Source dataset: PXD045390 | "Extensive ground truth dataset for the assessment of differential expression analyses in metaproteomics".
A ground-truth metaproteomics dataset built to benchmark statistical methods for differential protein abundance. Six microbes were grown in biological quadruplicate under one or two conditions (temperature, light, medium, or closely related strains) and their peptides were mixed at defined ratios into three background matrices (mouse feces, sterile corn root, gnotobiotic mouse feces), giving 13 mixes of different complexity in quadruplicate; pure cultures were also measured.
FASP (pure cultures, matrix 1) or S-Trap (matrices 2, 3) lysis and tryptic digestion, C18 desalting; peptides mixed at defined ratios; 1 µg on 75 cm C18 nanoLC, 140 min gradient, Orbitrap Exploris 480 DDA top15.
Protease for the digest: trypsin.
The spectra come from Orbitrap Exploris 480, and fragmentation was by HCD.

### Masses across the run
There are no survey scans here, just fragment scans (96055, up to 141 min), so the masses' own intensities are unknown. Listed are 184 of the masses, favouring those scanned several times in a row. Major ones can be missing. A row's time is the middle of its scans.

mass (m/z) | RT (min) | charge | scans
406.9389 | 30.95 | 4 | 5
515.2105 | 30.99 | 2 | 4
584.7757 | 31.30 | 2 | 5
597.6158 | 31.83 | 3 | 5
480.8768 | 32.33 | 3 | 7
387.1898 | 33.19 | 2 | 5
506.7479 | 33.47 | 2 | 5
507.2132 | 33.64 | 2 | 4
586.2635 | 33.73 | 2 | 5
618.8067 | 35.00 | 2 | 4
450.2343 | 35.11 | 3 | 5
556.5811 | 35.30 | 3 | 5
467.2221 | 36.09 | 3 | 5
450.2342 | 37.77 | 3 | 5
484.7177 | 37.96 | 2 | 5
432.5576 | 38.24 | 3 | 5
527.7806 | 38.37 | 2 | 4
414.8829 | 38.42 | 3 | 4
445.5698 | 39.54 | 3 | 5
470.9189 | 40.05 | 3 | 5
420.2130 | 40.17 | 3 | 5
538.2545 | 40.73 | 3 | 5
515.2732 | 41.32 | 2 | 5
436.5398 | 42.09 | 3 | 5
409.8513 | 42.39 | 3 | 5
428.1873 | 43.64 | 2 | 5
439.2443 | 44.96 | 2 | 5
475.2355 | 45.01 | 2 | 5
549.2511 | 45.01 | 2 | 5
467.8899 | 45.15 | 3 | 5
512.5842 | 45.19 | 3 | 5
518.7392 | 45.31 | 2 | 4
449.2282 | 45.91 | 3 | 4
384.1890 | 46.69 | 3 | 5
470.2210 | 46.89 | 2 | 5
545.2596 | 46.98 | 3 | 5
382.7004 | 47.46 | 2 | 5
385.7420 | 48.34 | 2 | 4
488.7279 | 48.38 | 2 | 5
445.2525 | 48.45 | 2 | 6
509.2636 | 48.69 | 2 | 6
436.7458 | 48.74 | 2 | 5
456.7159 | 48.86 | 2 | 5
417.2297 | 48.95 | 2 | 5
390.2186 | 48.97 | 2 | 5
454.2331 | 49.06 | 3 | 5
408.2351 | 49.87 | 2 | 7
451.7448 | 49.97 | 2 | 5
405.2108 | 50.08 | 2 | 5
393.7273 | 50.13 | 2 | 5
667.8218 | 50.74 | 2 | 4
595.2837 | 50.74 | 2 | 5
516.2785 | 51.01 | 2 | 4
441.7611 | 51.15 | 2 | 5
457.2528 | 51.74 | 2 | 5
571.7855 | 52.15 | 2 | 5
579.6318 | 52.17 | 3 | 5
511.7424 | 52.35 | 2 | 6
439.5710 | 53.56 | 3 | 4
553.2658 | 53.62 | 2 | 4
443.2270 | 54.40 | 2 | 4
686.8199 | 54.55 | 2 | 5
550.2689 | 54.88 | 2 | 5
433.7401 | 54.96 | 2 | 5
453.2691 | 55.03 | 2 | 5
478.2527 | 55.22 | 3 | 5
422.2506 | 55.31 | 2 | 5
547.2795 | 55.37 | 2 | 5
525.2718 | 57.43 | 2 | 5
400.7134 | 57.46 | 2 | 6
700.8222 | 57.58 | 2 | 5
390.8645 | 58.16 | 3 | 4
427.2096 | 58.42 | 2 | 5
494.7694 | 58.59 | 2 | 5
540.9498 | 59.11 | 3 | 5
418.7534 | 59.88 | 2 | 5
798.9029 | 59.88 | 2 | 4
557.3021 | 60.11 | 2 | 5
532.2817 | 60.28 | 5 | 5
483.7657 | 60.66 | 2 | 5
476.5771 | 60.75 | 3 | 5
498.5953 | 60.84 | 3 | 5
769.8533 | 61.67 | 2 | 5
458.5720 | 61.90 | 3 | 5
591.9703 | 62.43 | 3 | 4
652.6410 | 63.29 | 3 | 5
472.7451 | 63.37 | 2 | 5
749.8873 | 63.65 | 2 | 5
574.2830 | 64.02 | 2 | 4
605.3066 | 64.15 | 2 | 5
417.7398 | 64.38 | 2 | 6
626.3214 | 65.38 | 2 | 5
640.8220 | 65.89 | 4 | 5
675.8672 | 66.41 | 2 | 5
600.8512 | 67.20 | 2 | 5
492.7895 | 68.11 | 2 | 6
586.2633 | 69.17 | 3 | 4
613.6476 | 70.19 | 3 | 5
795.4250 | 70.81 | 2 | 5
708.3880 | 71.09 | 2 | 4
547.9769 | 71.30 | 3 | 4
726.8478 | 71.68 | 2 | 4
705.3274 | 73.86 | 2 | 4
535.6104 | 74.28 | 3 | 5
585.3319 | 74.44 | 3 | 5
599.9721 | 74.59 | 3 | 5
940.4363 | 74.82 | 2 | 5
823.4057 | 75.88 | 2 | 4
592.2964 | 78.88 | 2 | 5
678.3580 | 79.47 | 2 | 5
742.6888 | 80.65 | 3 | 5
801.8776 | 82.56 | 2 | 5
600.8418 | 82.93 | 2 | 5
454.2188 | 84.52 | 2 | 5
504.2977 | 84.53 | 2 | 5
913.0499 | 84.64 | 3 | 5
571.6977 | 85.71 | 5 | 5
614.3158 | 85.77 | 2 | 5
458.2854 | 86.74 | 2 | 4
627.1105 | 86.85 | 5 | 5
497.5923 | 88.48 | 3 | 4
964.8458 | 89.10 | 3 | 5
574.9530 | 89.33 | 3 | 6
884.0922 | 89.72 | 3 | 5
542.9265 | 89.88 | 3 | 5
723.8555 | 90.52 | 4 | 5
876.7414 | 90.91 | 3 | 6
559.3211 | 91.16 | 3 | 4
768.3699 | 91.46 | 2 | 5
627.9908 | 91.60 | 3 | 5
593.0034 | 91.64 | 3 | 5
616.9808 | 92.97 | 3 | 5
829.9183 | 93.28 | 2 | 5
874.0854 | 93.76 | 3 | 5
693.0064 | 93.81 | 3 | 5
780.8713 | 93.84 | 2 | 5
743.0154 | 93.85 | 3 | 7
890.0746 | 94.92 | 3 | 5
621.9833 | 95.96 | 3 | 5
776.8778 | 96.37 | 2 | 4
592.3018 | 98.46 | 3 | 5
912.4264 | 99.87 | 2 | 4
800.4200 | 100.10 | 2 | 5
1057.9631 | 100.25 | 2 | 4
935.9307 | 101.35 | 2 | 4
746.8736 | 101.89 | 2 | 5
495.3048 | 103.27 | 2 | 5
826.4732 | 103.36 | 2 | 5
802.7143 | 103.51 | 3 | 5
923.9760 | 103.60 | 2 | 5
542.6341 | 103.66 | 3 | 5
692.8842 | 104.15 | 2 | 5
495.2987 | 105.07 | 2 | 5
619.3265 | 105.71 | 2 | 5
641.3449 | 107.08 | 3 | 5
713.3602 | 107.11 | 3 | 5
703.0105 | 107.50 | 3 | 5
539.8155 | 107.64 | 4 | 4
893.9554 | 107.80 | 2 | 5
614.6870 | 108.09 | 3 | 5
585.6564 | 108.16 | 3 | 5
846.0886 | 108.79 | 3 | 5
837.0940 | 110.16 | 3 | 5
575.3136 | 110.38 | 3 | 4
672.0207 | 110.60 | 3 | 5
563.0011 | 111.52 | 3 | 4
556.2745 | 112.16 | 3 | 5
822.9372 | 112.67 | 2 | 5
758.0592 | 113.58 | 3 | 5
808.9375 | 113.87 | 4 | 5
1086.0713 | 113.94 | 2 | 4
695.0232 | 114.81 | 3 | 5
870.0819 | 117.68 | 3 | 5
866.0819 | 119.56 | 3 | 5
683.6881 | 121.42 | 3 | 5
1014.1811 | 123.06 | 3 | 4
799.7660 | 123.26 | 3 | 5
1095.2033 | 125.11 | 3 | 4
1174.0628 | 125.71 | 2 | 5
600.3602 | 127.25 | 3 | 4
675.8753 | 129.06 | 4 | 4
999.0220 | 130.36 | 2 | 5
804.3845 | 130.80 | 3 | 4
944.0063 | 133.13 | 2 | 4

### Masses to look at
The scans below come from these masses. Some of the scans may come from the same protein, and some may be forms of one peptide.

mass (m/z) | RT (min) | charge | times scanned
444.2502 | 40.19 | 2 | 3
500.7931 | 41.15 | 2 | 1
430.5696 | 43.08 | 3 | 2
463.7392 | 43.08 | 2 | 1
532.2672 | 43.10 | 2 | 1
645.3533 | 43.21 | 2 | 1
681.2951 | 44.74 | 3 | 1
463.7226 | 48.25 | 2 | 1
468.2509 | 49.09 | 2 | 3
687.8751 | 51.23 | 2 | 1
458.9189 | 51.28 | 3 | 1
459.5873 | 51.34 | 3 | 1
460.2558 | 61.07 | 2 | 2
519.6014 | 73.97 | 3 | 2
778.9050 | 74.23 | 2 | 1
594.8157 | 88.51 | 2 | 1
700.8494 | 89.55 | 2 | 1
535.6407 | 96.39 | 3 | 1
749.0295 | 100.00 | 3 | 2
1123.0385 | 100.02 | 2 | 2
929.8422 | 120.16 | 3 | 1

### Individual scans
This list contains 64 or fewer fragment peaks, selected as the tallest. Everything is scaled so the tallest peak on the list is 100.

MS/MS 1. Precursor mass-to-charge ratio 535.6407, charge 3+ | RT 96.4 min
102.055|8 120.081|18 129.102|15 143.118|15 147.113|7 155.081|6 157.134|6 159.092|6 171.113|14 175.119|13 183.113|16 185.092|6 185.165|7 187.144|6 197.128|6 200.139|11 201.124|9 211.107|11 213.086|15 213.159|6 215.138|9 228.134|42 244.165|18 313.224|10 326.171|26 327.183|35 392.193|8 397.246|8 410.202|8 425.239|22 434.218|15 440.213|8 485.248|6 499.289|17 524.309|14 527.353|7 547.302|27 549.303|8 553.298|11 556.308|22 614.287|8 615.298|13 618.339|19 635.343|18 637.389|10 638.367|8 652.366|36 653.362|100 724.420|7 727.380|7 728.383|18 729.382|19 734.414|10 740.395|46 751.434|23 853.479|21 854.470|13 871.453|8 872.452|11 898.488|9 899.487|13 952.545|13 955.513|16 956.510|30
Best match: LNPDLVVLSPGPGTPK with an M+1 precursor
Match probability: 99%
Close rivals: nothing close
Protein: Anthranilate synthase (trpE, Q1MDG8, Rhizobium johnstonii)
Labelled peaks:
* 129.102 = y1-H2O
* 147.113 = y1
* 155.081 = internal PG
* 183.113 = internal LS-H2O
* 185.092 = internal SP
* 185.165 = internal LV-CO
* 200.139 = a2
* 201.124 = internal LS
* 211.107 = b2-NH3
* 213.086 = internal PD
* 213.159 = internal LV
* 228.134 = b2
* 244.165 = y2
* 326.171 = internal PDL
* 327.183 = y7(2+)
* 397.246 = internal VLSP
* 410.202 = internal PGPGT
* 425.239 = internal PDLV
* 440.213 = b4
* 499.289 = y5
* 524.309 = internal PDLVV
* 553.298 = b5
* 556.308 = y6
* 635.343 = b6-NH3
* 637.389 = internal PDLVVL
* 652.366 = b6
* 653.362 = y7
* 734.414 = b7-NH3
* 740.395 = y8
* 751.434 = b7
* 853.479 = y9
* 952.545 = y10

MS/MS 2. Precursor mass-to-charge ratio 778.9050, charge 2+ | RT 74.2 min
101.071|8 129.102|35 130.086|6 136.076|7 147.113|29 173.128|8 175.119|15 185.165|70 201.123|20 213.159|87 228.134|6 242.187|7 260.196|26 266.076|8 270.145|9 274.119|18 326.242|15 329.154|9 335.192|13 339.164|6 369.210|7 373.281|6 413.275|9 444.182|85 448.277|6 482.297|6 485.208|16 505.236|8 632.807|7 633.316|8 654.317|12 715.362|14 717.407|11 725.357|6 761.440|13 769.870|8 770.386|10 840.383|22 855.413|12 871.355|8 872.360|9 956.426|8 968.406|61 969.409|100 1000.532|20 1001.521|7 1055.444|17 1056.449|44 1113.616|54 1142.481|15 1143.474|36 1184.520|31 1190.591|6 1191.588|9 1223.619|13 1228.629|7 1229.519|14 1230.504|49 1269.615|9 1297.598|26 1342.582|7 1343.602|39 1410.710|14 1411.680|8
Best match: RGDDPIADSEQILK
Match probability: 90%
Close rivals: nothing close
Protein: Anthranilate synthase (trpE, Q1MDG8, Rhizobium johnstonii)
Labelled peaks:
* 101.071 = immonium Q
* 129.102 = y1-H2O
* 130.086 = y1-NH3
* 147.113 = y1
* 242.187 = y2-H2O
* 260.196 = y2
* 329.154 = b3
* 373.281 = y3
* 444.182 = b4
* 654.317 = b6
* 717.407 = y6
* 725.357 = b7
* 770.386 = p-NH3(2+)
* 840.383 = b8
* 1056.449 = b10
* 1113.616 = y10
* 1184.520 = b11
* 1228.629 = y11
* 1297.598 = b12
* 1410.710 = b13
Probable second peptide in the scan: LVLSSSPGGYC[Carbamidomethyl]VC[Carbamidomethyl]R, charge 2, m/z 777.87; its peaks: y1 175.119, b2 213.159, b3 326.242, b4 413.275, y7 871.355, y8 968.406, y12 1342.582

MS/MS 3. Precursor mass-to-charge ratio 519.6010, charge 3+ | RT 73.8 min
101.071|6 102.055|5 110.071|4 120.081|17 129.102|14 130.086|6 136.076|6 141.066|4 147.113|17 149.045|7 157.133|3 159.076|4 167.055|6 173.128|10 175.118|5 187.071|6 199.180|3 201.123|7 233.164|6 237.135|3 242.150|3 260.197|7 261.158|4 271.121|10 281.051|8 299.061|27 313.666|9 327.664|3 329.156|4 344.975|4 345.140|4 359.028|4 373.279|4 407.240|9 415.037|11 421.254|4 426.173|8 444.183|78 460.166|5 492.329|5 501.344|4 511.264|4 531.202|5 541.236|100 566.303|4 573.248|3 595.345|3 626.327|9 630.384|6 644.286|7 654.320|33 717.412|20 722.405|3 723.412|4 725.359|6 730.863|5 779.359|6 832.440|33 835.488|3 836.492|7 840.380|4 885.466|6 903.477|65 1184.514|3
The same neutral mass as scan 2, in a different charge state and at about the same time. Recurring here: that scan's b6, b7, b8, b11, y1, y2, y3 and y6.
Best match: RGDDPIADSEQILK
Match probability: 99%
Close rivals: nothing close
Protein: Anthranilate synthase (trpE, Q1MDG8, Rhizobium johnstonii)
Labelled peaks:
* 101.071 = immonium Q
* 102.055 = immonium E
* 129.102 = y1-H2O
* 130.086 = y1-NH3
* 147.113 = y1
* 159.076 = internal AD-CO
* 187.071 = internal AD
* 242.150 = internal QI
* 260.197 = y2
* 271.121 = b5(2+)
* 327.664 = b6(2+)
* 329.156 = b3
* 345.140 = internal SEQ
* 373.279 = y3
* 426.173 = b4-H2O
* 444.183 = b4
* 460.166 = internal DSEQ
* 501.344 = y4
* 541.236 = b5
* 626.327 = a6
* 630.384 = y5
* 654.320 = b6
* 717.412 = y6
* 725.359 = b7
* 832.440 = y7
* 840.380 = b8
* 885.466 = y8-H2O
* 903.477 = y8
* 1184.514 = b11

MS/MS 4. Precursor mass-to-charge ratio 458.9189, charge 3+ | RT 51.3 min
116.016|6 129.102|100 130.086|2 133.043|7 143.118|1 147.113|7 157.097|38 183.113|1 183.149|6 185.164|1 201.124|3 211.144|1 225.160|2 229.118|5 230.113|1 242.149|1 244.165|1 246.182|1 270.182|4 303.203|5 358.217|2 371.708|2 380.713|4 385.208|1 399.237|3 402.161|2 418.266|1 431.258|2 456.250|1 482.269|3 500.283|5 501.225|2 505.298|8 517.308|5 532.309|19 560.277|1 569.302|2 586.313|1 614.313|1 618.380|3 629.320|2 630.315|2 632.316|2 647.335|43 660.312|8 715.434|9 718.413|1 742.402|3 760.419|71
Best match: RIETC[Carbamidomethyl]PISGTIK
Match probability: 90%
Close rivals: nothing close
Protein: Anthranilate synthase (trpE, Q1MDG8, Rhizobium johnstonii)
Labelled peaks:
* 129.102 = y1-H2O
* 130.086 = y1-NH3
* 133.043 = immonium C(cam)
* 147.113 = y1
* 201.124 = y4-NH3(2+)
* 358.217 = y7(2+)
* 399.237 = b3
* 418.266 = y4
* 482.269 = b4-H2O
* 500.283 = b4
* 505.298 = y5
* 618.380 = y6
* 632.316 = a5
* 660.312 = b5
* 715.434 = y7
Probable second peptide in the scan: GVLDTQGVK, charge 2, m/z 458.76; its peaks: b2 157.097, y2 246.182, b3 270.182, y3 303.203, b4 385.208, y4 431.258, y5 532.309, b6 614.313, y6 647.335, y7 760.419

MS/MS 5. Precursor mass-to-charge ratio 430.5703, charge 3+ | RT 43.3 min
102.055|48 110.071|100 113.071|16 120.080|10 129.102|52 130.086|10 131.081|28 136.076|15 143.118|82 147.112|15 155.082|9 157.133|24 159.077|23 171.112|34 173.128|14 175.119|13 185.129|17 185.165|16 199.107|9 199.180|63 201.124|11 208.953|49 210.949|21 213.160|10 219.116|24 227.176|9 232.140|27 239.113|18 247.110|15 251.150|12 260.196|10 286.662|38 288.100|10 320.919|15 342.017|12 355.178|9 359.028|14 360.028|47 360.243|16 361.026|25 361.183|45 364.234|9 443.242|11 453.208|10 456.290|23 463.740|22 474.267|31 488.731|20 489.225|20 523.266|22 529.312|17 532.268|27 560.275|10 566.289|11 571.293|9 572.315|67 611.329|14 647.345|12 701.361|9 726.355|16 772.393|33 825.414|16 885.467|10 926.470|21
Best match: LIHTVDHIEGR
Match probability: 99%
Close rivals: nothing close
Protein: Anthranilate synthase (trpE, Q1MDG8, Rhizobium johnstonii)
Labelled peaks:
* 102.055 = immonium E
* 110.071 = immonium H
* 175.119 = y1
* 199.180 = a2
* 227.176 = b2
* 232.140 = y2
* 361.183 = y3
* 364.234 = b3
* 453.208 = internal HTVD
* 463.740 = y8(2+)
* 474.267 = y4
* 523.266 = y9-H2O(2+)
* 532.268 = y9(2+)
* 611.329 = y5
* 726.355 = y6
* 825.414 = y7
* 926.470 = y8

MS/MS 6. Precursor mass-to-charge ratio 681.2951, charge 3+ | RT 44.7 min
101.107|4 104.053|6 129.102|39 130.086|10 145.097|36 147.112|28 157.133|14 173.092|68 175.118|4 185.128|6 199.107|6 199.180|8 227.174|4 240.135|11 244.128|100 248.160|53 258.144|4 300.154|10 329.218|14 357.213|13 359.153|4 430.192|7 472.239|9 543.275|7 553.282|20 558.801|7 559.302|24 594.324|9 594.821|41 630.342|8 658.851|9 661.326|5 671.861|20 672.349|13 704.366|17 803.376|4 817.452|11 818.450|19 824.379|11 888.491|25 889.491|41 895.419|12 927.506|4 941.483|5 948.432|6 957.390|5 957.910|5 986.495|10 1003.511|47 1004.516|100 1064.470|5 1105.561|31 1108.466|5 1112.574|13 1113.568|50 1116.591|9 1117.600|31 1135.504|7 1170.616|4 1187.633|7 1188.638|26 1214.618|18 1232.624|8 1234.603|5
Best match: KDESELTMC[Carbamidomethyl]SDVDRNDK
Match probability: 90%
Close rivals: nothing close
Protein: Anthranilate synthase (trpE, Q1MDG8, Rhizobium johnstonii)
Labelled peaks:
* 101.107 = a1
* 104.053 = immonium M
* 129.102 = y1-H2O
* 130.086 = y1-NH3
* 147.112 = y1
* 244.128 = b2
* 359.153 = y3-NH3
* 803.376 = b7
* 948.432 = y8
* 957.390 = y16(2+)
* 1108.466 = y9
Probable second peptide in the scan: TAAIDAINRGETK, charge 2, m/z 680.36; its peaks: b2 173.092, y2 248.160, b4 357.213, b5 472.239, b6 543.275, y6 704.366, y7 817.452, y8 888.491, y9 1003.511, y10 1116.591, y11 1187.633

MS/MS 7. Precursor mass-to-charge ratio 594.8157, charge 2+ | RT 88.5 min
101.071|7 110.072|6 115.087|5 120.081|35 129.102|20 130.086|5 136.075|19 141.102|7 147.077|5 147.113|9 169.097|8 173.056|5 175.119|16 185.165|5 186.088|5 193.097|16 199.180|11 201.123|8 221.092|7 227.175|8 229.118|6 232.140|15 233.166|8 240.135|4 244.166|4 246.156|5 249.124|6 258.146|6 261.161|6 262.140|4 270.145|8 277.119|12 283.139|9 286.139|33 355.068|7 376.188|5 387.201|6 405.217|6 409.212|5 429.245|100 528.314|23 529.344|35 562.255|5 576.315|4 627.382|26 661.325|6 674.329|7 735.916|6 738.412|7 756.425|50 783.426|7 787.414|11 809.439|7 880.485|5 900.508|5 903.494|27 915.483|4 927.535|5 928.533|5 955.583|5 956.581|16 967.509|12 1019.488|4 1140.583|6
Best match: GDLFEVVPGQK
Match probability: 99%
Close rivals: nothing close
Protein: Anthranilate synthase (trpE, Q1MDG8, Rhizobium johnstonii)
Labelled peaks:
* 101.071 = immonium Q
* 120.081 = immonium F
* 129.102 = y1-H2O
* 130.086 = y1-NH3
* 147.113 = y1
* 173.056 = b2
* 186.088 = internal GQ
* 201.123 = internal DL-CO
* 229.118 = internal DL
* 233.166 = internal LF-CO
* 249.124 = internal FE-CO
* 258.146 = a3
* 261.161 = internal LF
* 277.119 = internal FE
* 283.139 = internal PGQ
* 286.139 = b3
* 376.188 = internal DLF
* 429.245 = y4
* 528.314 = y5
* 562.255 = b5
* 627.382 = y6
* 661.325 = b6
* 738.412 = y7-H2O
* 756.425 = y7
* 903.494 = y8

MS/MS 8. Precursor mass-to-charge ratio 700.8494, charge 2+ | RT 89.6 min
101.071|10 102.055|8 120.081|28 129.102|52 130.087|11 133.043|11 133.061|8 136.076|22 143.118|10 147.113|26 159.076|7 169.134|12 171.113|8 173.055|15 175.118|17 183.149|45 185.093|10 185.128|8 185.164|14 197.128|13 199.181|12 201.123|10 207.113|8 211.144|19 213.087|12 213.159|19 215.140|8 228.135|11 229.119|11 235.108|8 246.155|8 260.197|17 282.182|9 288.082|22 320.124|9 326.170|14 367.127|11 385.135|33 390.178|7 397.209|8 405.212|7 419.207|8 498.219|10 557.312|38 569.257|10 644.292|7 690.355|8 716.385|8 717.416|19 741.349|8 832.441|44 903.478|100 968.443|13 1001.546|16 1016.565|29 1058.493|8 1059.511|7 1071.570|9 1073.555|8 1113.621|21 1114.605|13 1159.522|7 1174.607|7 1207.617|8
Against scan 3, this peptide measures about 156.10 Da lighter. The peaks in common include that scan's y1, y2, y6, y7 and y8. Moved by the same mass: scan 3's b3 to 173.055 (b2 here), b4 to 288.082 (b3 here), b5 to 385.135 (b4 here), b6 to 498.219 (b5 here), b7 to 569.257 (b6 here).
Best match: GDDPIADSEQILK
Match probability: 99%
Close rivals: nothing close
Protein: Anthranilate synthase (trpE, Q1MDG8, Rhizobium johnstonii)
Labelled peaks:
* 101.071 = immonium Q
* 102.055 = immonium E
* 129.102 = y1-H2O
* 130.087 = y1-NH3
* 147.113 = y1
* 173.055 = b2
* 183.149 = internal PI-CO
* 185.093 = internal DP-CO
* 185.128 = internal IA
* 211.144 = internal PI
* 213.087 = internal DP
* 260.197 = y2
* 282.182 = internal PIA
* 288.082 = b3
* 326.170 = internal DPI
* 367.127 = b4-H2O
* 385.135 = b4
* 397.209 = internal DPIA
* 498.219 = b5
* 557.312 = y10(2+)
* 569.257 = b6
* 717.416 = y6
* 832.441 = y7
* 903.478 = y8
* 1016.565 = y9
* 1113.621 = y10

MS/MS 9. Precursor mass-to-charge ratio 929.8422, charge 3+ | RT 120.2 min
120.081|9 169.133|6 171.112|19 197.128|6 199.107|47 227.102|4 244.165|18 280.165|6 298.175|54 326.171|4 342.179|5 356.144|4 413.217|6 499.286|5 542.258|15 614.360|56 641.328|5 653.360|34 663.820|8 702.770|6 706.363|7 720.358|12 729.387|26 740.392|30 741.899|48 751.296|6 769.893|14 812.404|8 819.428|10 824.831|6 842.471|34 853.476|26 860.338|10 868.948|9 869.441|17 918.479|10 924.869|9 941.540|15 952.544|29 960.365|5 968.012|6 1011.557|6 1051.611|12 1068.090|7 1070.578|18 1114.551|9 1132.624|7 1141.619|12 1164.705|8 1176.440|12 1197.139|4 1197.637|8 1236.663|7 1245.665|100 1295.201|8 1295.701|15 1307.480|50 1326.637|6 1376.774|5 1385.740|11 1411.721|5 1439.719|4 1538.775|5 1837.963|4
Best match: TPVPEEIFDRLNPDLVVLSPGPGTPK
Match probability: 90%
Close rivals: nothing close
Protein: Anthranilate synthase (trpE, Q1MDG8, Rhizobium johnstonii)
Labelled peaks:
* 120.081 = immonium F
* 169.133 = internal PV-CO
* 171.112 = a2
* 197.128 = internal PV
* 199.107 = b2
* 227.102 = internal PE
* 244.165 = y2
* 280.165 = b3-H2O
* 298.175 = b3
* 326.171 = internal VPE
* 356.144 = internal PEE
* 499.286 = y5
* 653.360 = y7
* 706.363 = b12(2+)
* 740.392 = y8
* 812.404 = b14(2+)
* 853.476 = y9
* 868.948 = b15(2+)
* 918.479 = b16(2+)
* 952.544 = y10
* 968.012 = b17(2+)
* 1011.557 = y19(2+)
* 1051.611 = y11
* 1132.624 = y21(2+)
* 1164.705 = y12
* 1197.139 = y22(2+)
* 1197.637 = y22(2+)+i
* 1236.663 = y23-H2O(2+)
* 1245.665 = y23(2+)
* 1295.201 = y24(2+)
* 1295.701 = y24(2+)+i
* 1376.774 = y14
* 1411.721 = b12
Probable second peptide in the scan: FDGDTDTHASEMPPFAEVLDPLQTR, charge 3, m/z 930.43; its peaks: y5 614.360, y6 729.387, y7 842.471, y8 941.540, b9 960.365, y9 1070.578, y10 1141.619, b11 1176.440, b12 1307.480, y12 1385.740

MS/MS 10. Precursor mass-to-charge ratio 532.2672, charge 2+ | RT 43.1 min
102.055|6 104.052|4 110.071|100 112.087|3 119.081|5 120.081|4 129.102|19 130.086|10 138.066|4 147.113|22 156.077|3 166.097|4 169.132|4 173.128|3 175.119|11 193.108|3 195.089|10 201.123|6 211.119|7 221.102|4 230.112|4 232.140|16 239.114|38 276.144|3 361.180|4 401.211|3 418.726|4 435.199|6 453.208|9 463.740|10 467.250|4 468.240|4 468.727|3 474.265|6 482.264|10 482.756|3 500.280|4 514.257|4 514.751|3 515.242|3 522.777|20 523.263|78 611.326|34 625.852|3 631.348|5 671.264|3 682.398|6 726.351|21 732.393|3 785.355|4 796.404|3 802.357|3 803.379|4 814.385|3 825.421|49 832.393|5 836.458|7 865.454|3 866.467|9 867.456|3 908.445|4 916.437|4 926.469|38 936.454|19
Relative to scan 5, this peptide measures about 226.17 Da lighter. Recurring here: that scan's y2, y3, y4, y5, y6, y7, y8 and y8(2+).
Best match: HTVDHIEGR
Match probability: 99%
Close rivals: nothing close
Protein: Anthranilate synthase (trpE, Q1MDG8, Rhizobium johnstonii)
Labelled peaks:
* 102.055 = immonium E
* 110.071 = immonium H
* 112.087 = immonium R-NH3
* 173.128 = internal TV-CO
* 175.119 = y1
* 201.123 = internal TV
* 211.119 = a2
* 221.102 = b2-H2O
* 232.140 = y2
* 239.114 = b2
* 361.180 = y3
* 435.199 = b4-H2O
* 453.208 = b4
* 463.740 = y8(2+)
* 474.265 = y4
* 523.263 = p-H2O(2+)
* 611.326 = y5
* 726.351 = y6
* 814.385 = b7-H2O
* 825.421 = y7
* 832.393 = b7
* 926.469 = y8

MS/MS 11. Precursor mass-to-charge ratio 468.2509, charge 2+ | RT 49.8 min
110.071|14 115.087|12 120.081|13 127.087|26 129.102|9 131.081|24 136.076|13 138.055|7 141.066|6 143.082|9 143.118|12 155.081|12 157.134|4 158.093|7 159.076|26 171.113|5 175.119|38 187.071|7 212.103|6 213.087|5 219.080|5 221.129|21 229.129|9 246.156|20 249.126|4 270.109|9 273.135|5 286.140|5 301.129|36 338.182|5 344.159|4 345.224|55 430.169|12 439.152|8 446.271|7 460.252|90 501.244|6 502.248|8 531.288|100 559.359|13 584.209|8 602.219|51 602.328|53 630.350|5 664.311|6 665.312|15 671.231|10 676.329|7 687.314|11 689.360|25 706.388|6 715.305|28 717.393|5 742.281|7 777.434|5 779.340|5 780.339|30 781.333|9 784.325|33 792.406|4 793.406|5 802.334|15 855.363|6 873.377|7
Best match: ASAM[Oxidation]LSAIR
Match probability: 98%
Close rivals: nothing close
Protein: Anthranilate synthase (trpE, Q1MDG8, Rhizobium johnstonii)
Labelled peaks:
* 131.081 = a2
* 141.066 = b2-H2O
* 158.093 = y1-NH3
* 159.076 = b2
* 175.119 = y1
* 212.103 = b3-H2O
* 446.271 = y4
* 559.359 = y5
* 689.360 = y6-NH3
* 706.388 = y6
* 777.434 = y7
Probable second peptide in the scan: YHEGDISAADVAR, charge 3, m/z 468.56; its peaks: y2 246.156, b2 301.129, y3 345.224, b3 430.169, y4 460.252, y5 531.288, b5 602.219, y6 602.328, b6 715.305, b7 802.334, b8 873.377

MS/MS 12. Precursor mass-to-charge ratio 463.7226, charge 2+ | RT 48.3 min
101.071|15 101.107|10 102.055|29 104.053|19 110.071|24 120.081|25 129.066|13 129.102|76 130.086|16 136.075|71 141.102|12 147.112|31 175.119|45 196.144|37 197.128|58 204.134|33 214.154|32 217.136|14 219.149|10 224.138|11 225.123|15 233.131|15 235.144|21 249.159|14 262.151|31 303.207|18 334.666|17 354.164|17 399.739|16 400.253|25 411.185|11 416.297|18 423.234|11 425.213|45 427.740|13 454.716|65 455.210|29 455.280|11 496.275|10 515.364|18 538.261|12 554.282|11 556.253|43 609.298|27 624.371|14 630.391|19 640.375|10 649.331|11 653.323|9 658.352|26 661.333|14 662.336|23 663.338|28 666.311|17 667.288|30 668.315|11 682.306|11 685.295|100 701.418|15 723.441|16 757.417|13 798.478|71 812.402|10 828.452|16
Best match: QIEMYSR
Match probability: 99%
Close rivals: nothing close
Protein: Anthranilate synthase (trpE, Q1MDG8, Rhizobium johnstonii)
Labelled peaks:
* 101.071 = a1
* 102.055 = immonium E
* 104.053 = immonium M
* 136.075 = immonium Y
* 175.119 = y1
* 214.154 = a2
* 224.138 = b2-H2O
* 225.123 = b2-NH3
* 262.151 = y2
* 354.164 = b3-NH3
* 425.213 = y3
* 454.716 = p-H2O(2+)
* 455.210 = p-NH3(2+)
* 556.253 = y4
* 667.288 = y5-H2O
* 685.295 = y5
Probable second peptide in the scan: RPYHNIADFTR, charge 3, m/z 463.91; its peaks: y3 423.234, y4 538.261, b4 554.282, y5 609.298

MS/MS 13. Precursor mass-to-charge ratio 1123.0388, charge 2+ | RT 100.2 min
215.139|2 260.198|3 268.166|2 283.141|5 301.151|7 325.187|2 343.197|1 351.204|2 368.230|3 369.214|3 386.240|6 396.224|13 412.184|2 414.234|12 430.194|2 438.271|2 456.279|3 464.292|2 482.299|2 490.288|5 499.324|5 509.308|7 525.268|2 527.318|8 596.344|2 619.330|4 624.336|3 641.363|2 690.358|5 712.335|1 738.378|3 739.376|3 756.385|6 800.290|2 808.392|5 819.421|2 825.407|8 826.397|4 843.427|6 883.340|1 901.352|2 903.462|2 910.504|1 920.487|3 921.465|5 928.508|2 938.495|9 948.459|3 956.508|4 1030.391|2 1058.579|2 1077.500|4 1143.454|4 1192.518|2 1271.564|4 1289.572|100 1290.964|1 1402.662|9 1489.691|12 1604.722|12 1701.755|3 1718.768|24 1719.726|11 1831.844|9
Best match: AGATLLNDSIPDEEEAETELK
Match probability: 99%
Close rivals: nothing close
Protein: Anthranilate synthase (trpE, Q1MDG8, Rhizobium johnstonii)
Labelled peaks:
* 215.139 = internal TL
* 260.198 = y2
* 283.141 = b4-H2O
* 301.151 = b4
* 343.197 = internal GATL
* 386.240 = a5
* 396.224 = b5-H2O
* 414.234 = b5
* 430.194 = internal LNDS
* 490.288 = y4
* 499.324 = a6
* 509.308 = b6-H2O
* 527.318 = b6
* 619.330 = y5
* 624.336 = b7-NH3
* 641.363 = b7
* 690.358 = y6
* 738.378 = b8-H2O
* 739.376 = b8-NH3
* 756.385 = b8
* 819.421 = y7
* 825.407 = b9-H2O
* 826.397 = b9-NH3
* 843.427 = b9
* 928.508 = a10
* 938.495 = b10-H2O
* 948.459 = y8
* 956.508 = b10
* 1077.500 = y9
* 1192.518 = y10
* 1271.564 = y11-H2O
* 1289.572 = y11
* 1402.662 = y12
* 1489.691 = y13
* 1604.722 = y14
* 1701.755 = y15-NH3
* 1718.768 = y15
* 1831.844 = y16

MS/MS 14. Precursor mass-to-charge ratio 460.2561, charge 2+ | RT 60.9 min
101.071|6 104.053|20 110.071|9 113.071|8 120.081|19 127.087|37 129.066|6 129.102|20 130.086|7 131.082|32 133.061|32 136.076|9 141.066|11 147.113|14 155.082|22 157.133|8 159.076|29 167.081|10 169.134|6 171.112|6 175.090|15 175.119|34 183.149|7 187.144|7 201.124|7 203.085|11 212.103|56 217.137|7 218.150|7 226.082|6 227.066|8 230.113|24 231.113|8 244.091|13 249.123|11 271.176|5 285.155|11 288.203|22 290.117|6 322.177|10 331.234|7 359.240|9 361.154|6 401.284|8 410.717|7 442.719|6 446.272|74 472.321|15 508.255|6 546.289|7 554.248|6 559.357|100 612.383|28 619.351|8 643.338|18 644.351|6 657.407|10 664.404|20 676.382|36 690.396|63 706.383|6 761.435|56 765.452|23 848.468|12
Compared with scan 11, this peptide measures about 15.99 Da lighter. Recurring here: scan 11's b2, y1, y4 and y5. Moved by the same mass: that scan's y6 to 690.396, y7 to 761.435.
Best match: ASAMLSAIR
Match probability: 99%
Close rivals: nothing close
Protein: Anthranilate synthase (trpE, Q1MDG8, Rhizobium johnstonii)
Labelled peaks:
* 104.053 = immonium M
* 131.082 = a2
* 141.066 = b2-H2O
* 159.076 = b2
* 175.090 = internal AM-CO
* 175.119 = y1
* 201.124 = internal LS
* 203.085 = internal AM
* 212.103 = b3-H2O
* 230.113 = b3
* 271.176 = y2-NH3
* 288.203 = y2
* 290.117 = internal SAM
* 359.240 = y3
* 361.154 = b4
* 446.272 = y4
* 559.357 = y5
* 690.396 = y6
* 761.435 = y7
* 848.468 = y8

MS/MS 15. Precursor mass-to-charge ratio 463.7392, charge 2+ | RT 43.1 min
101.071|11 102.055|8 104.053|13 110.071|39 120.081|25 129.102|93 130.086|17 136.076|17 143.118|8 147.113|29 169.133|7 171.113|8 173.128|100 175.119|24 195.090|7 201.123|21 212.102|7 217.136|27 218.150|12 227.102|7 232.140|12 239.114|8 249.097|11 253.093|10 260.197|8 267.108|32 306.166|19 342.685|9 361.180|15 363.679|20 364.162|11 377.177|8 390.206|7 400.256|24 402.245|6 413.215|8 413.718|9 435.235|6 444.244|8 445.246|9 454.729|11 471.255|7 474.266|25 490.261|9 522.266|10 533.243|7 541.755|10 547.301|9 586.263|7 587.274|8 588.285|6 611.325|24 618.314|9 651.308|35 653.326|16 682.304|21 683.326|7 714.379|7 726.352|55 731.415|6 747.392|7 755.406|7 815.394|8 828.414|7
Relative to scan 10, this peptide measures about 137.06 Da lighter. The peaks in common include scan 10's y1, y2, y3, y4, y5 and y6.
Best match: TVDHIEGR
Match probability: 99%
Close rivals: nothing close
Protein: Anthranilate synthase (trpE, Q1MDG8, Rhizobium johnstonii)
Labelled peaks:
* 102.055 = immonium E
* 110.071 = immonium H
* 173.128 = a2
* 175.119 = y1
* 201.123 = b2
* 232.140 = y2
* 306.166 = y5(2+)
* 361.180 = y3
* 363.679 = y6(2+)
* 413.215 = y7(2+)
* 454.729 = p-H2O(2+)
* 474.266 = y4
* 611.325 = y5
* 726.352 = y6

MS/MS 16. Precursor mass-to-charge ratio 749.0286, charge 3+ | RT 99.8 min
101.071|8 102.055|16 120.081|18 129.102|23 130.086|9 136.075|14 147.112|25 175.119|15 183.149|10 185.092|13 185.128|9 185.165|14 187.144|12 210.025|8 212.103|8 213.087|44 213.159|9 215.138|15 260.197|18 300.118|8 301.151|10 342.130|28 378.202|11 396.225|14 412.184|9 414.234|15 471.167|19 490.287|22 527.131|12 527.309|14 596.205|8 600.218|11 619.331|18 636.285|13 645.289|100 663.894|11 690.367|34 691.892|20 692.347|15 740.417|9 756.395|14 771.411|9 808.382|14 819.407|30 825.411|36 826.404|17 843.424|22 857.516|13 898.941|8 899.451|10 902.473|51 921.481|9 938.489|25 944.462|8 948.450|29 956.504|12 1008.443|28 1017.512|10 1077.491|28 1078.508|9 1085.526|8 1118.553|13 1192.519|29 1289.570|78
Same neutral mass as scan 13, at another charge and at about the same time. Shared peaks include that scan's y4, y5, y6, y7, y8, y9, y10 and y11.
Best match: AGATLLNDSIPDEEEAETELK
Match probability: 99%
Close rivals: nothing close
Protein: Anthranilate synthase (trpE, Q1MDG8, Rhizobium johnstonii)
Labelled peaks:
* 101.071 = a2
* 102.055 = immonium E
* 129.102 = y1-H2O
* 130.086 = y1-NH3
* 147.112 = y1
* 185.092 = internal PD-CO
* 187.144 = internal TL-CO
* 213.087 = internal PD
* 215.138 = internal TL
* 260.197 = y2
* 301.151 = b4
* 342.130 = internal PDE
* 396.225 = b5-H2O
* 414.234 = b5
* 490.287 = y4
* 600.218 = internal PDEEE
* 619.331 = y5
* 636.285 = y11-H2O(2+)
* 645.289 = y11(2+)
* 690.367 = y6
* 819.407 = y7
* 825.411 = b9-H2O
* 843.424 = b9
* 938.489 = b10-H2O
* 948.450 = y8
* 956.504 = b10
* 1077.491 = y9
* 1078.508 = y20-H2O(2+)
* 1192.519 = y10
* 1289.570 = y11

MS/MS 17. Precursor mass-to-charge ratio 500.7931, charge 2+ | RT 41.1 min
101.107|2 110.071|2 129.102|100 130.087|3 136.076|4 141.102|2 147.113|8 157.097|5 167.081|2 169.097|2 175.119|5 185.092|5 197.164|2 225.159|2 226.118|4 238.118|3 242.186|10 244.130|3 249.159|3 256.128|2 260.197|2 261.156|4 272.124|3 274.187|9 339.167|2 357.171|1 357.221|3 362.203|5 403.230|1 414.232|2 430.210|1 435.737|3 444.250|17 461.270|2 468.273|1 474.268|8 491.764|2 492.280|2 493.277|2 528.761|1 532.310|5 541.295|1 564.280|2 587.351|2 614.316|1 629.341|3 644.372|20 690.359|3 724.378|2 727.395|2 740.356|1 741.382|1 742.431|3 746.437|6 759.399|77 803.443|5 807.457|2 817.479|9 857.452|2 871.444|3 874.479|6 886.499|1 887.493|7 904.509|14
Best match: IKDGIAEVR
Match probability: 99%
Close rivals: nothing close
Protein: Anthranilate synthase (trpE, Q1MDG8, Rhizobium johnstonii)
Labelled peaks:
* 101.107 = immonium K
* 175.119 = y1
* 225.159 = b2-NH3
* 242.186 = b2
* 244.130 = internal KD
* 274.187 = y2
* 403.230 = y3
* 414.232 = b4
* 435.737 = y8-NH3(2+)
* 444.250 = y8(2+)
* 474.268 = y4
* 492.280 = p-NH3(2+)
* 587.351 = y5
* 644.372 = y6
* 727.395 = b7
* 741.382 = y7-H2O
* 759.399 = y7
* 887.493 = y8
Probable second peptide in the scan: KALNMAINK, charge 2, m/z 501.79; its peaks: y1 147.113, y2 261.156, b6 629.341, y6 690.359, b7 742.431, y7 803.443, y8 874.479

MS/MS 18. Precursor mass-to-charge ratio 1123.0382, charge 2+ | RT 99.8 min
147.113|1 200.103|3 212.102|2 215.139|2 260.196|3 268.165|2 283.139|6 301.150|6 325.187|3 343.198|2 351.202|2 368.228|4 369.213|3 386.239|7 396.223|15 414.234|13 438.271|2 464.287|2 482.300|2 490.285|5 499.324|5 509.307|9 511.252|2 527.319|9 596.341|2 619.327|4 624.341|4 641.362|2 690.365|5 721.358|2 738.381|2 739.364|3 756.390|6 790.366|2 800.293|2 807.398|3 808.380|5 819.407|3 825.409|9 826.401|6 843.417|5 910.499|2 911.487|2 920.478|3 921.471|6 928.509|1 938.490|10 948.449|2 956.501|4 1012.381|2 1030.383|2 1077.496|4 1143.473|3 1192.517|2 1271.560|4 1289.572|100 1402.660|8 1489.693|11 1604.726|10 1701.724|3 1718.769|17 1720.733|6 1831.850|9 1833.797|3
Same precursor as scan 13 and at about the same time. Recurring here: that scan's y9, y10, y11, y12, y13, y14, y15 and y16.
Best match: AGATLLNDSIPDEEEAETELK
Match probability: 99%
Close rivals: nothing close
Protein: Anthranilate synthase (trpE, Q1MDG8, Rhizobium johnstonii)
Labelled peaks:
* 147.113 = y1
* 200.103 = b3
* 215.139 = internal TL
* 260.196 = y2
* 283.139 = b4-H2O
* 301.150 = b4
* 343.198 = internal GATL
* 386.239 = a5
* 396.223 = b5-H2O
* 414.234 = b5
* 490.285 = y4
* 499.324 = a6
* 509.307 = b6-H2O
* 527.319 = b6
* 619.327 = y5
* 624.341 = b7-NH3
* 641.362 = b7
* 690.365 = y6
* 738.381 = b8-H2O
* 739.364 = b8-NH3
* 756.390 = b8
* 819.407 = y7
* 825.409 = b9-H2O
* 826.401 = b9-NH3
* 843.417 = b9
* 928.509 = a10
* 938.490 = b10-H2O
* 948.449 = y8
* 956.501 = b10
* 1077.496 = y9
* 1192.517 = y10
* 1271.560 = y11-H2O
* 1289.572 = y11
* 1402.660 = y12
* 1489.693 = y13
* 1604.726 = y14
* 1701.724 = y15-NH3
* 1718.769 = y15
* 1831.850 = y16

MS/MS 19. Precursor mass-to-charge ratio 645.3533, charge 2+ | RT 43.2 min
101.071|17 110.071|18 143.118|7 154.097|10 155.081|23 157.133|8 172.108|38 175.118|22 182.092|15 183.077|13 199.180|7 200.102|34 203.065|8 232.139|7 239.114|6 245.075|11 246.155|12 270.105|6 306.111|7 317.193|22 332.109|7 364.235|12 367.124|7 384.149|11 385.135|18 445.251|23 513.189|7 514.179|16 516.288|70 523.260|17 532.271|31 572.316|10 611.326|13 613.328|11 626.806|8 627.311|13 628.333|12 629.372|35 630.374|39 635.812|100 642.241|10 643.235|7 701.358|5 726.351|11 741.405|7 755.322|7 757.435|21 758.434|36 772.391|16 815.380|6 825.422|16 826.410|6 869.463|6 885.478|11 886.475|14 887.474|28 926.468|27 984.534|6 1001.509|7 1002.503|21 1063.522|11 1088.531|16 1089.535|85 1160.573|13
Same neutral mass as scan 5, at another charge and at about the same time. Recurring here: scan 5's b3, y1, y2, y5, y6, y7, y8 and y9(2+).
Best match: LIHTVDHIEGR
Match probability: 99%
Close rivals: nothing close
Protein: Anthranilate synthase (trpE, Q1MDG8, Rhizobium johnstonii)
Labelled peaks:
* 110.071 = immonium H
* 175.118 = y1
* 199.180 = a2
* 232.139 = y2
* 364.235 = b3
* 523.260 = y9-H2O(2+)
* 532.271 = y9(2+)
* 611.326 = y5
* 726.351 = y6
* 825.422 = y7
* 926.468 = y8
* 1063.522 = y9
Probable second peptide in the scan: QASDEQIAQAAR, charge 2, m/z 644.32; its peaks: b2 200.102, y2 246.155, y3 317.193, y4 445.251, y5 516.288, y6 629.372, y7 757.435, y8 886.475, y10 1088.531

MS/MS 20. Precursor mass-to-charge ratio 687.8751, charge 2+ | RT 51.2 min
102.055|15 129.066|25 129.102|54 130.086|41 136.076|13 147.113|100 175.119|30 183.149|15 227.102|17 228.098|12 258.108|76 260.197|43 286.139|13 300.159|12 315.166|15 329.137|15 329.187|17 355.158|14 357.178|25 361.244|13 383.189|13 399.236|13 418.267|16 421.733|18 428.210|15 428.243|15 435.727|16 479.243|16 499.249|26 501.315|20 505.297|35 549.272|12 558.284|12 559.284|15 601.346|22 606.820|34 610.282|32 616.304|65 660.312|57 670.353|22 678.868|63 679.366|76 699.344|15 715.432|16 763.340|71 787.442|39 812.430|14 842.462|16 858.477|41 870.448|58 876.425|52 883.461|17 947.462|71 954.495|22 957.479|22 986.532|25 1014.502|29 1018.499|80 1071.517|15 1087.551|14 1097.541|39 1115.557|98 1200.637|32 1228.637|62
Same neutral mass as scan 4, at another charge and at about the same time. Recurring here: scan 4's b3, b5, y1, y4, y5 and y7.
Best match: RIETC[Carbamidomethyl]PISGTIK
Match probability: 99%
Close rivals: nothing close
Protein: Anthranilate synthase (trpE, Q1MDG8, Rhizobium johnstonii)
Labelled peaks:
* 102.055 = immonium E
* 129.102 = y1-H2O
* 130.086 = y1-NH3
* 147.113 = y1
* 260.197 = y2
* 361.244 = y3
* 399.236 = b3
* 418.267 = y4
* 435.727 = b7(2+)
* 479.243 = b8(2+)
* 499.249 = b9-NH3(2+)
* 505.297 = y5
* 549.272 = b10-H2O(2+)
* 558.284 = b10(2+)
* 601.346 = y6-NH3
* 660.312 = b5
* 678.868 = p-H2O(2+)
* 679.366 = p-NH3(2+)
* 715.432 = y7
* 870.448 = b7
* 957.479 = b8
* 1014.502 = b9
* 1087.551 = y10-H2O
* 1097.541 = b10-H2O
* 1115.557 = b10
* 1200.637 = y11-H2O
* 1228.637 = b11

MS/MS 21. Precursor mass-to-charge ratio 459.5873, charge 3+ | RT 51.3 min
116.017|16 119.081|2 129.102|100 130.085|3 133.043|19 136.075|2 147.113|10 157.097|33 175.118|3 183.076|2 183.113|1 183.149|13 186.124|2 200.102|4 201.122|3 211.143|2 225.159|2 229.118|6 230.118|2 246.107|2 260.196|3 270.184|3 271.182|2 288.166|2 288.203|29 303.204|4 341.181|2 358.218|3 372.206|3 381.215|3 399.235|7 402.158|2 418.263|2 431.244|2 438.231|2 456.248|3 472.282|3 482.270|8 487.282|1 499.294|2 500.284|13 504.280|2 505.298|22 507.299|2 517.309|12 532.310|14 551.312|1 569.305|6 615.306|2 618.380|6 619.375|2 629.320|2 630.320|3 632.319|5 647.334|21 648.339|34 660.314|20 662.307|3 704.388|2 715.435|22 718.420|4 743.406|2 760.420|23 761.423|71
Best match: RIETC[Carbamidomethyl]PISGTIK with an M+2 precursor
Match probability: 99%
Close rivals: nothing close
Protein: Anthranilate synthase (trpE, Q1MDG8, Rhizobium johnstonii)
Labelled peaks:
* 129.102 = y1-H2O
* 130.085 = y1-NH3
* 133.043 = immonium C(cam)
* 147.113 = y1
* 201.122 = y4-NH3(2+)
* 246.107 = internal SGT
* 260.196 = y2
* 358.218 = y7(2+)
* 399.235 = b3
* 418.263 = y4
* 438.231 = y8(2+)
* 456.248 = internal PISGT
* 482.270 = b4-H2O
* 487.282 = y5-H2O
* 500.284 = b4
* 505.298 = y5
* 618.380 = y6
* 632.319 = a5
* 660.314 = b5
* 715.435 = y7

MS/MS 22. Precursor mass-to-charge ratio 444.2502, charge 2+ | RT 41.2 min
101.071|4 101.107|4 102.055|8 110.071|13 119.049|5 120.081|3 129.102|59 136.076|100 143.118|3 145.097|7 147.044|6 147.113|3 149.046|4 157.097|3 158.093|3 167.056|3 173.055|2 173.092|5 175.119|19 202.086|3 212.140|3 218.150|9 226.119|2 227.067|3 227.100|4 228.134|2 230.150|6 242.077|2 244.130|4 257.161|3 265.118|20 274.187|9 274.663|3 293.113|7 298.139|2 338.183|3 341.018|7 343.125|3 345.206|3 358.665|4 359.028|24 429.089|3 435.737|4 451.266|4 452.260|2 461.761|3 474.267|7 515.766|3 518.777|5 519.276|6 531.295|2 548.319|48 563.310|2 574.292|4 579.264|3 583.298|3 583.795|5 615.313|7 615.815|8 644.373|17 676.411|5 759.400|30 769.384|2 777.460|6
Compared with scan 17, the neutral mass is about 113.09 Da lighter. Recurring here: that scan's y1, y2, y4, y6 and y7.
Best match: KDGIAEVR
Match probability: 98%
Close rivals: nothing close
Protein: Anthranilate synthase (trpE, Q1MDG8, Rhizobium johnstonii)
Labelled peaks:
* 101.107 = a1
* 102.055 = immonium E
* 158.093 = y1-NH3
* 175.119 = y1
* 226.119 = b2-H2O
* 227.100 = b2-NH3
* 244.130 = b2
* 257.161 = y2-NH3
* 274.187 = y2
* 435.737 = p-NH3(2+)
* 474.267 = y4
* 644.373 = y6
* 759.400 = y7

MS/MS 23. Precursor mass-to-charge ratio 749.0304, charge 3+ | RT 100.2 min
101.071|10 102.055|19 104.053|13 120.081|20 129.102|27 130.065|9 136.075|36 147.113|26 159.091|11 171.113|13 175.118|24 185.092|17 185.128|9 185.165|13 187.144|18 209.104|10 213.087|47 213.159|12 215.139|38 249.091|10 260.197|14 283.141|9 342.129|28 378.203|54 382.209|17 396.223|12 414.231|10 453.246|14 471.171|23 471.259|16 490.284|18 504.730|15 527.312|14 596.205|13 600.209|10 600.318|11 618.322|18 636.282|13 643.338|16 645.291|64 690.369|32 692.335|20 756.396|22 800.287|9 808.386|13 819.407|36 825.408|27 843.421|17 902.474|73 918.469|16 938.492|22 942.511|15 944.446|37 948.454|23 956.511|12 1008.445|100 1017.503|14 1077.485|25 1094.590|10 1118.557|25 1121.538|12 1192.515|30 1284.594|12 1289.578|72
Same precursor as scan 16 and at about the same time. Recurring here: that scan's y4, y6, y7, y8, y9, y10, y11 and y11(2+).
Best match: AGATLLNDSIPDEEEAETELK
Match probability: 99%
Close rivals: nothing close
Protein: Anthranilate synthase (trpE, Q1MDG8, Rhizobium johnstonii)
Labelled peaks:
* 101.071 = a2
* 102.055 = immonium E
* 129.102 = y1-H2O
* 147.113 = y1
* 260.197 = y2
* 283.141 = b4-H2O
* 342.129 = internal PDE
* 396.223 = b5-H2O
* 414.231 = b5
* 471.171 = internal PDEE
* 490.284 = y4
* 527.312 = b6
* 636.282 = y11-H2O(2+)
* 645.291 = y11(2+)
* 690.369 = y6
* 756.396 = b8
* 819.407 = y7
* 825.408 = b9-H2O
* 843.421 = b9
* 938.492 = b10-H2O
* 948.454 = y8
* 956.511 = b10
* 1077.485 = y9
* 1192.515 = y10
* 1289.578 = y11

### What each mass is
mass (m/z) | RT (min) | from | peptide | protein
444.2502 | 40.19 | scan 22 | KDGIAEVR | trpE
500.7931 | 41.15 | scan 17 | IKDGIAEVR | trpE
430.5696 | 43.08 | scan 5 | LIHTVDHIEGR | trpE
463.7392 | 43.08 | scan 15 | TVDHIEGR | trpE
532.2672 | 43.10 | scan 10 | HTVDHIEGR | trpE
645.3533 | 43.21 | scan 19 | LIHTVDHIEGR | trpE
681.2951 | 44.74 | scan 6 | KDESELTMC[Carbamidomethyl]SDVDRNDK | trpE
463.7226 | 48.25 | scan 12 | QIEMYSR | trpE
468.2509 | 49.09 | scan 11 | ASAM[Oxidation]LSAIR | trpE
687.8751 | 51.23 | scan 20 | RIETC[Carbamidomethyl]PISGTIK | trpE
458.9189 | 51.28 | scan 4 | RIETC[Carbamidomethyl]PISGTIK | trpE
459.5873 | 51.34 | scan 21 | RIETC[Carbamidomethyl]PISGTIK with an M+2 precursor | trpE
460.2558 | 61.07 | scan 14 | ASAMLSAIR | trpE
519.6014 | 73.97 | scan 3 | RGDDPIADSEQILK | trpE
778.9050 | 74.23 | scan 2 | RGDDPIADSEQILK | trpE
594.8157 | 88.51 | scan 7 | GDLFEVVPGQK | trpE
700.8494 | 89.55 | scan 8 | GDDPIADSEQILK | trpE
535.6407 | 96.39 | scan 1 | LNPDLVVLSPGPGTPK with an M+1 precursor | trpE
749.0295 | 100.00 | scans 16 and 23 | AGATLLNDSIPDEEEAETELK | trpE
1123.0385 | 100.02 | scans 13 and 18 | AGATLLNDSIPDEEEAETELK | trpE
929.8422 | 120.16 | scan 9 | TPVPEEIFDRLNPDLVVLSPGPGTPK | trpE

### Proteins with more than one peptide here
- Scans 1, 2, 3, 4, 5, 6, 7, 8, 9, 10, 11, 12, 13, 14, 15, 16, 17, 18, 19, 20, 21, 22 and 23: 15 peptides of Anthranilate synthase (trpE, Q1MDG8, Rhizobium johnstonii). These scans cover residues 262-272, 323-348, 354-370, 386-403, 470-508 and 560-585 of its 729 residues.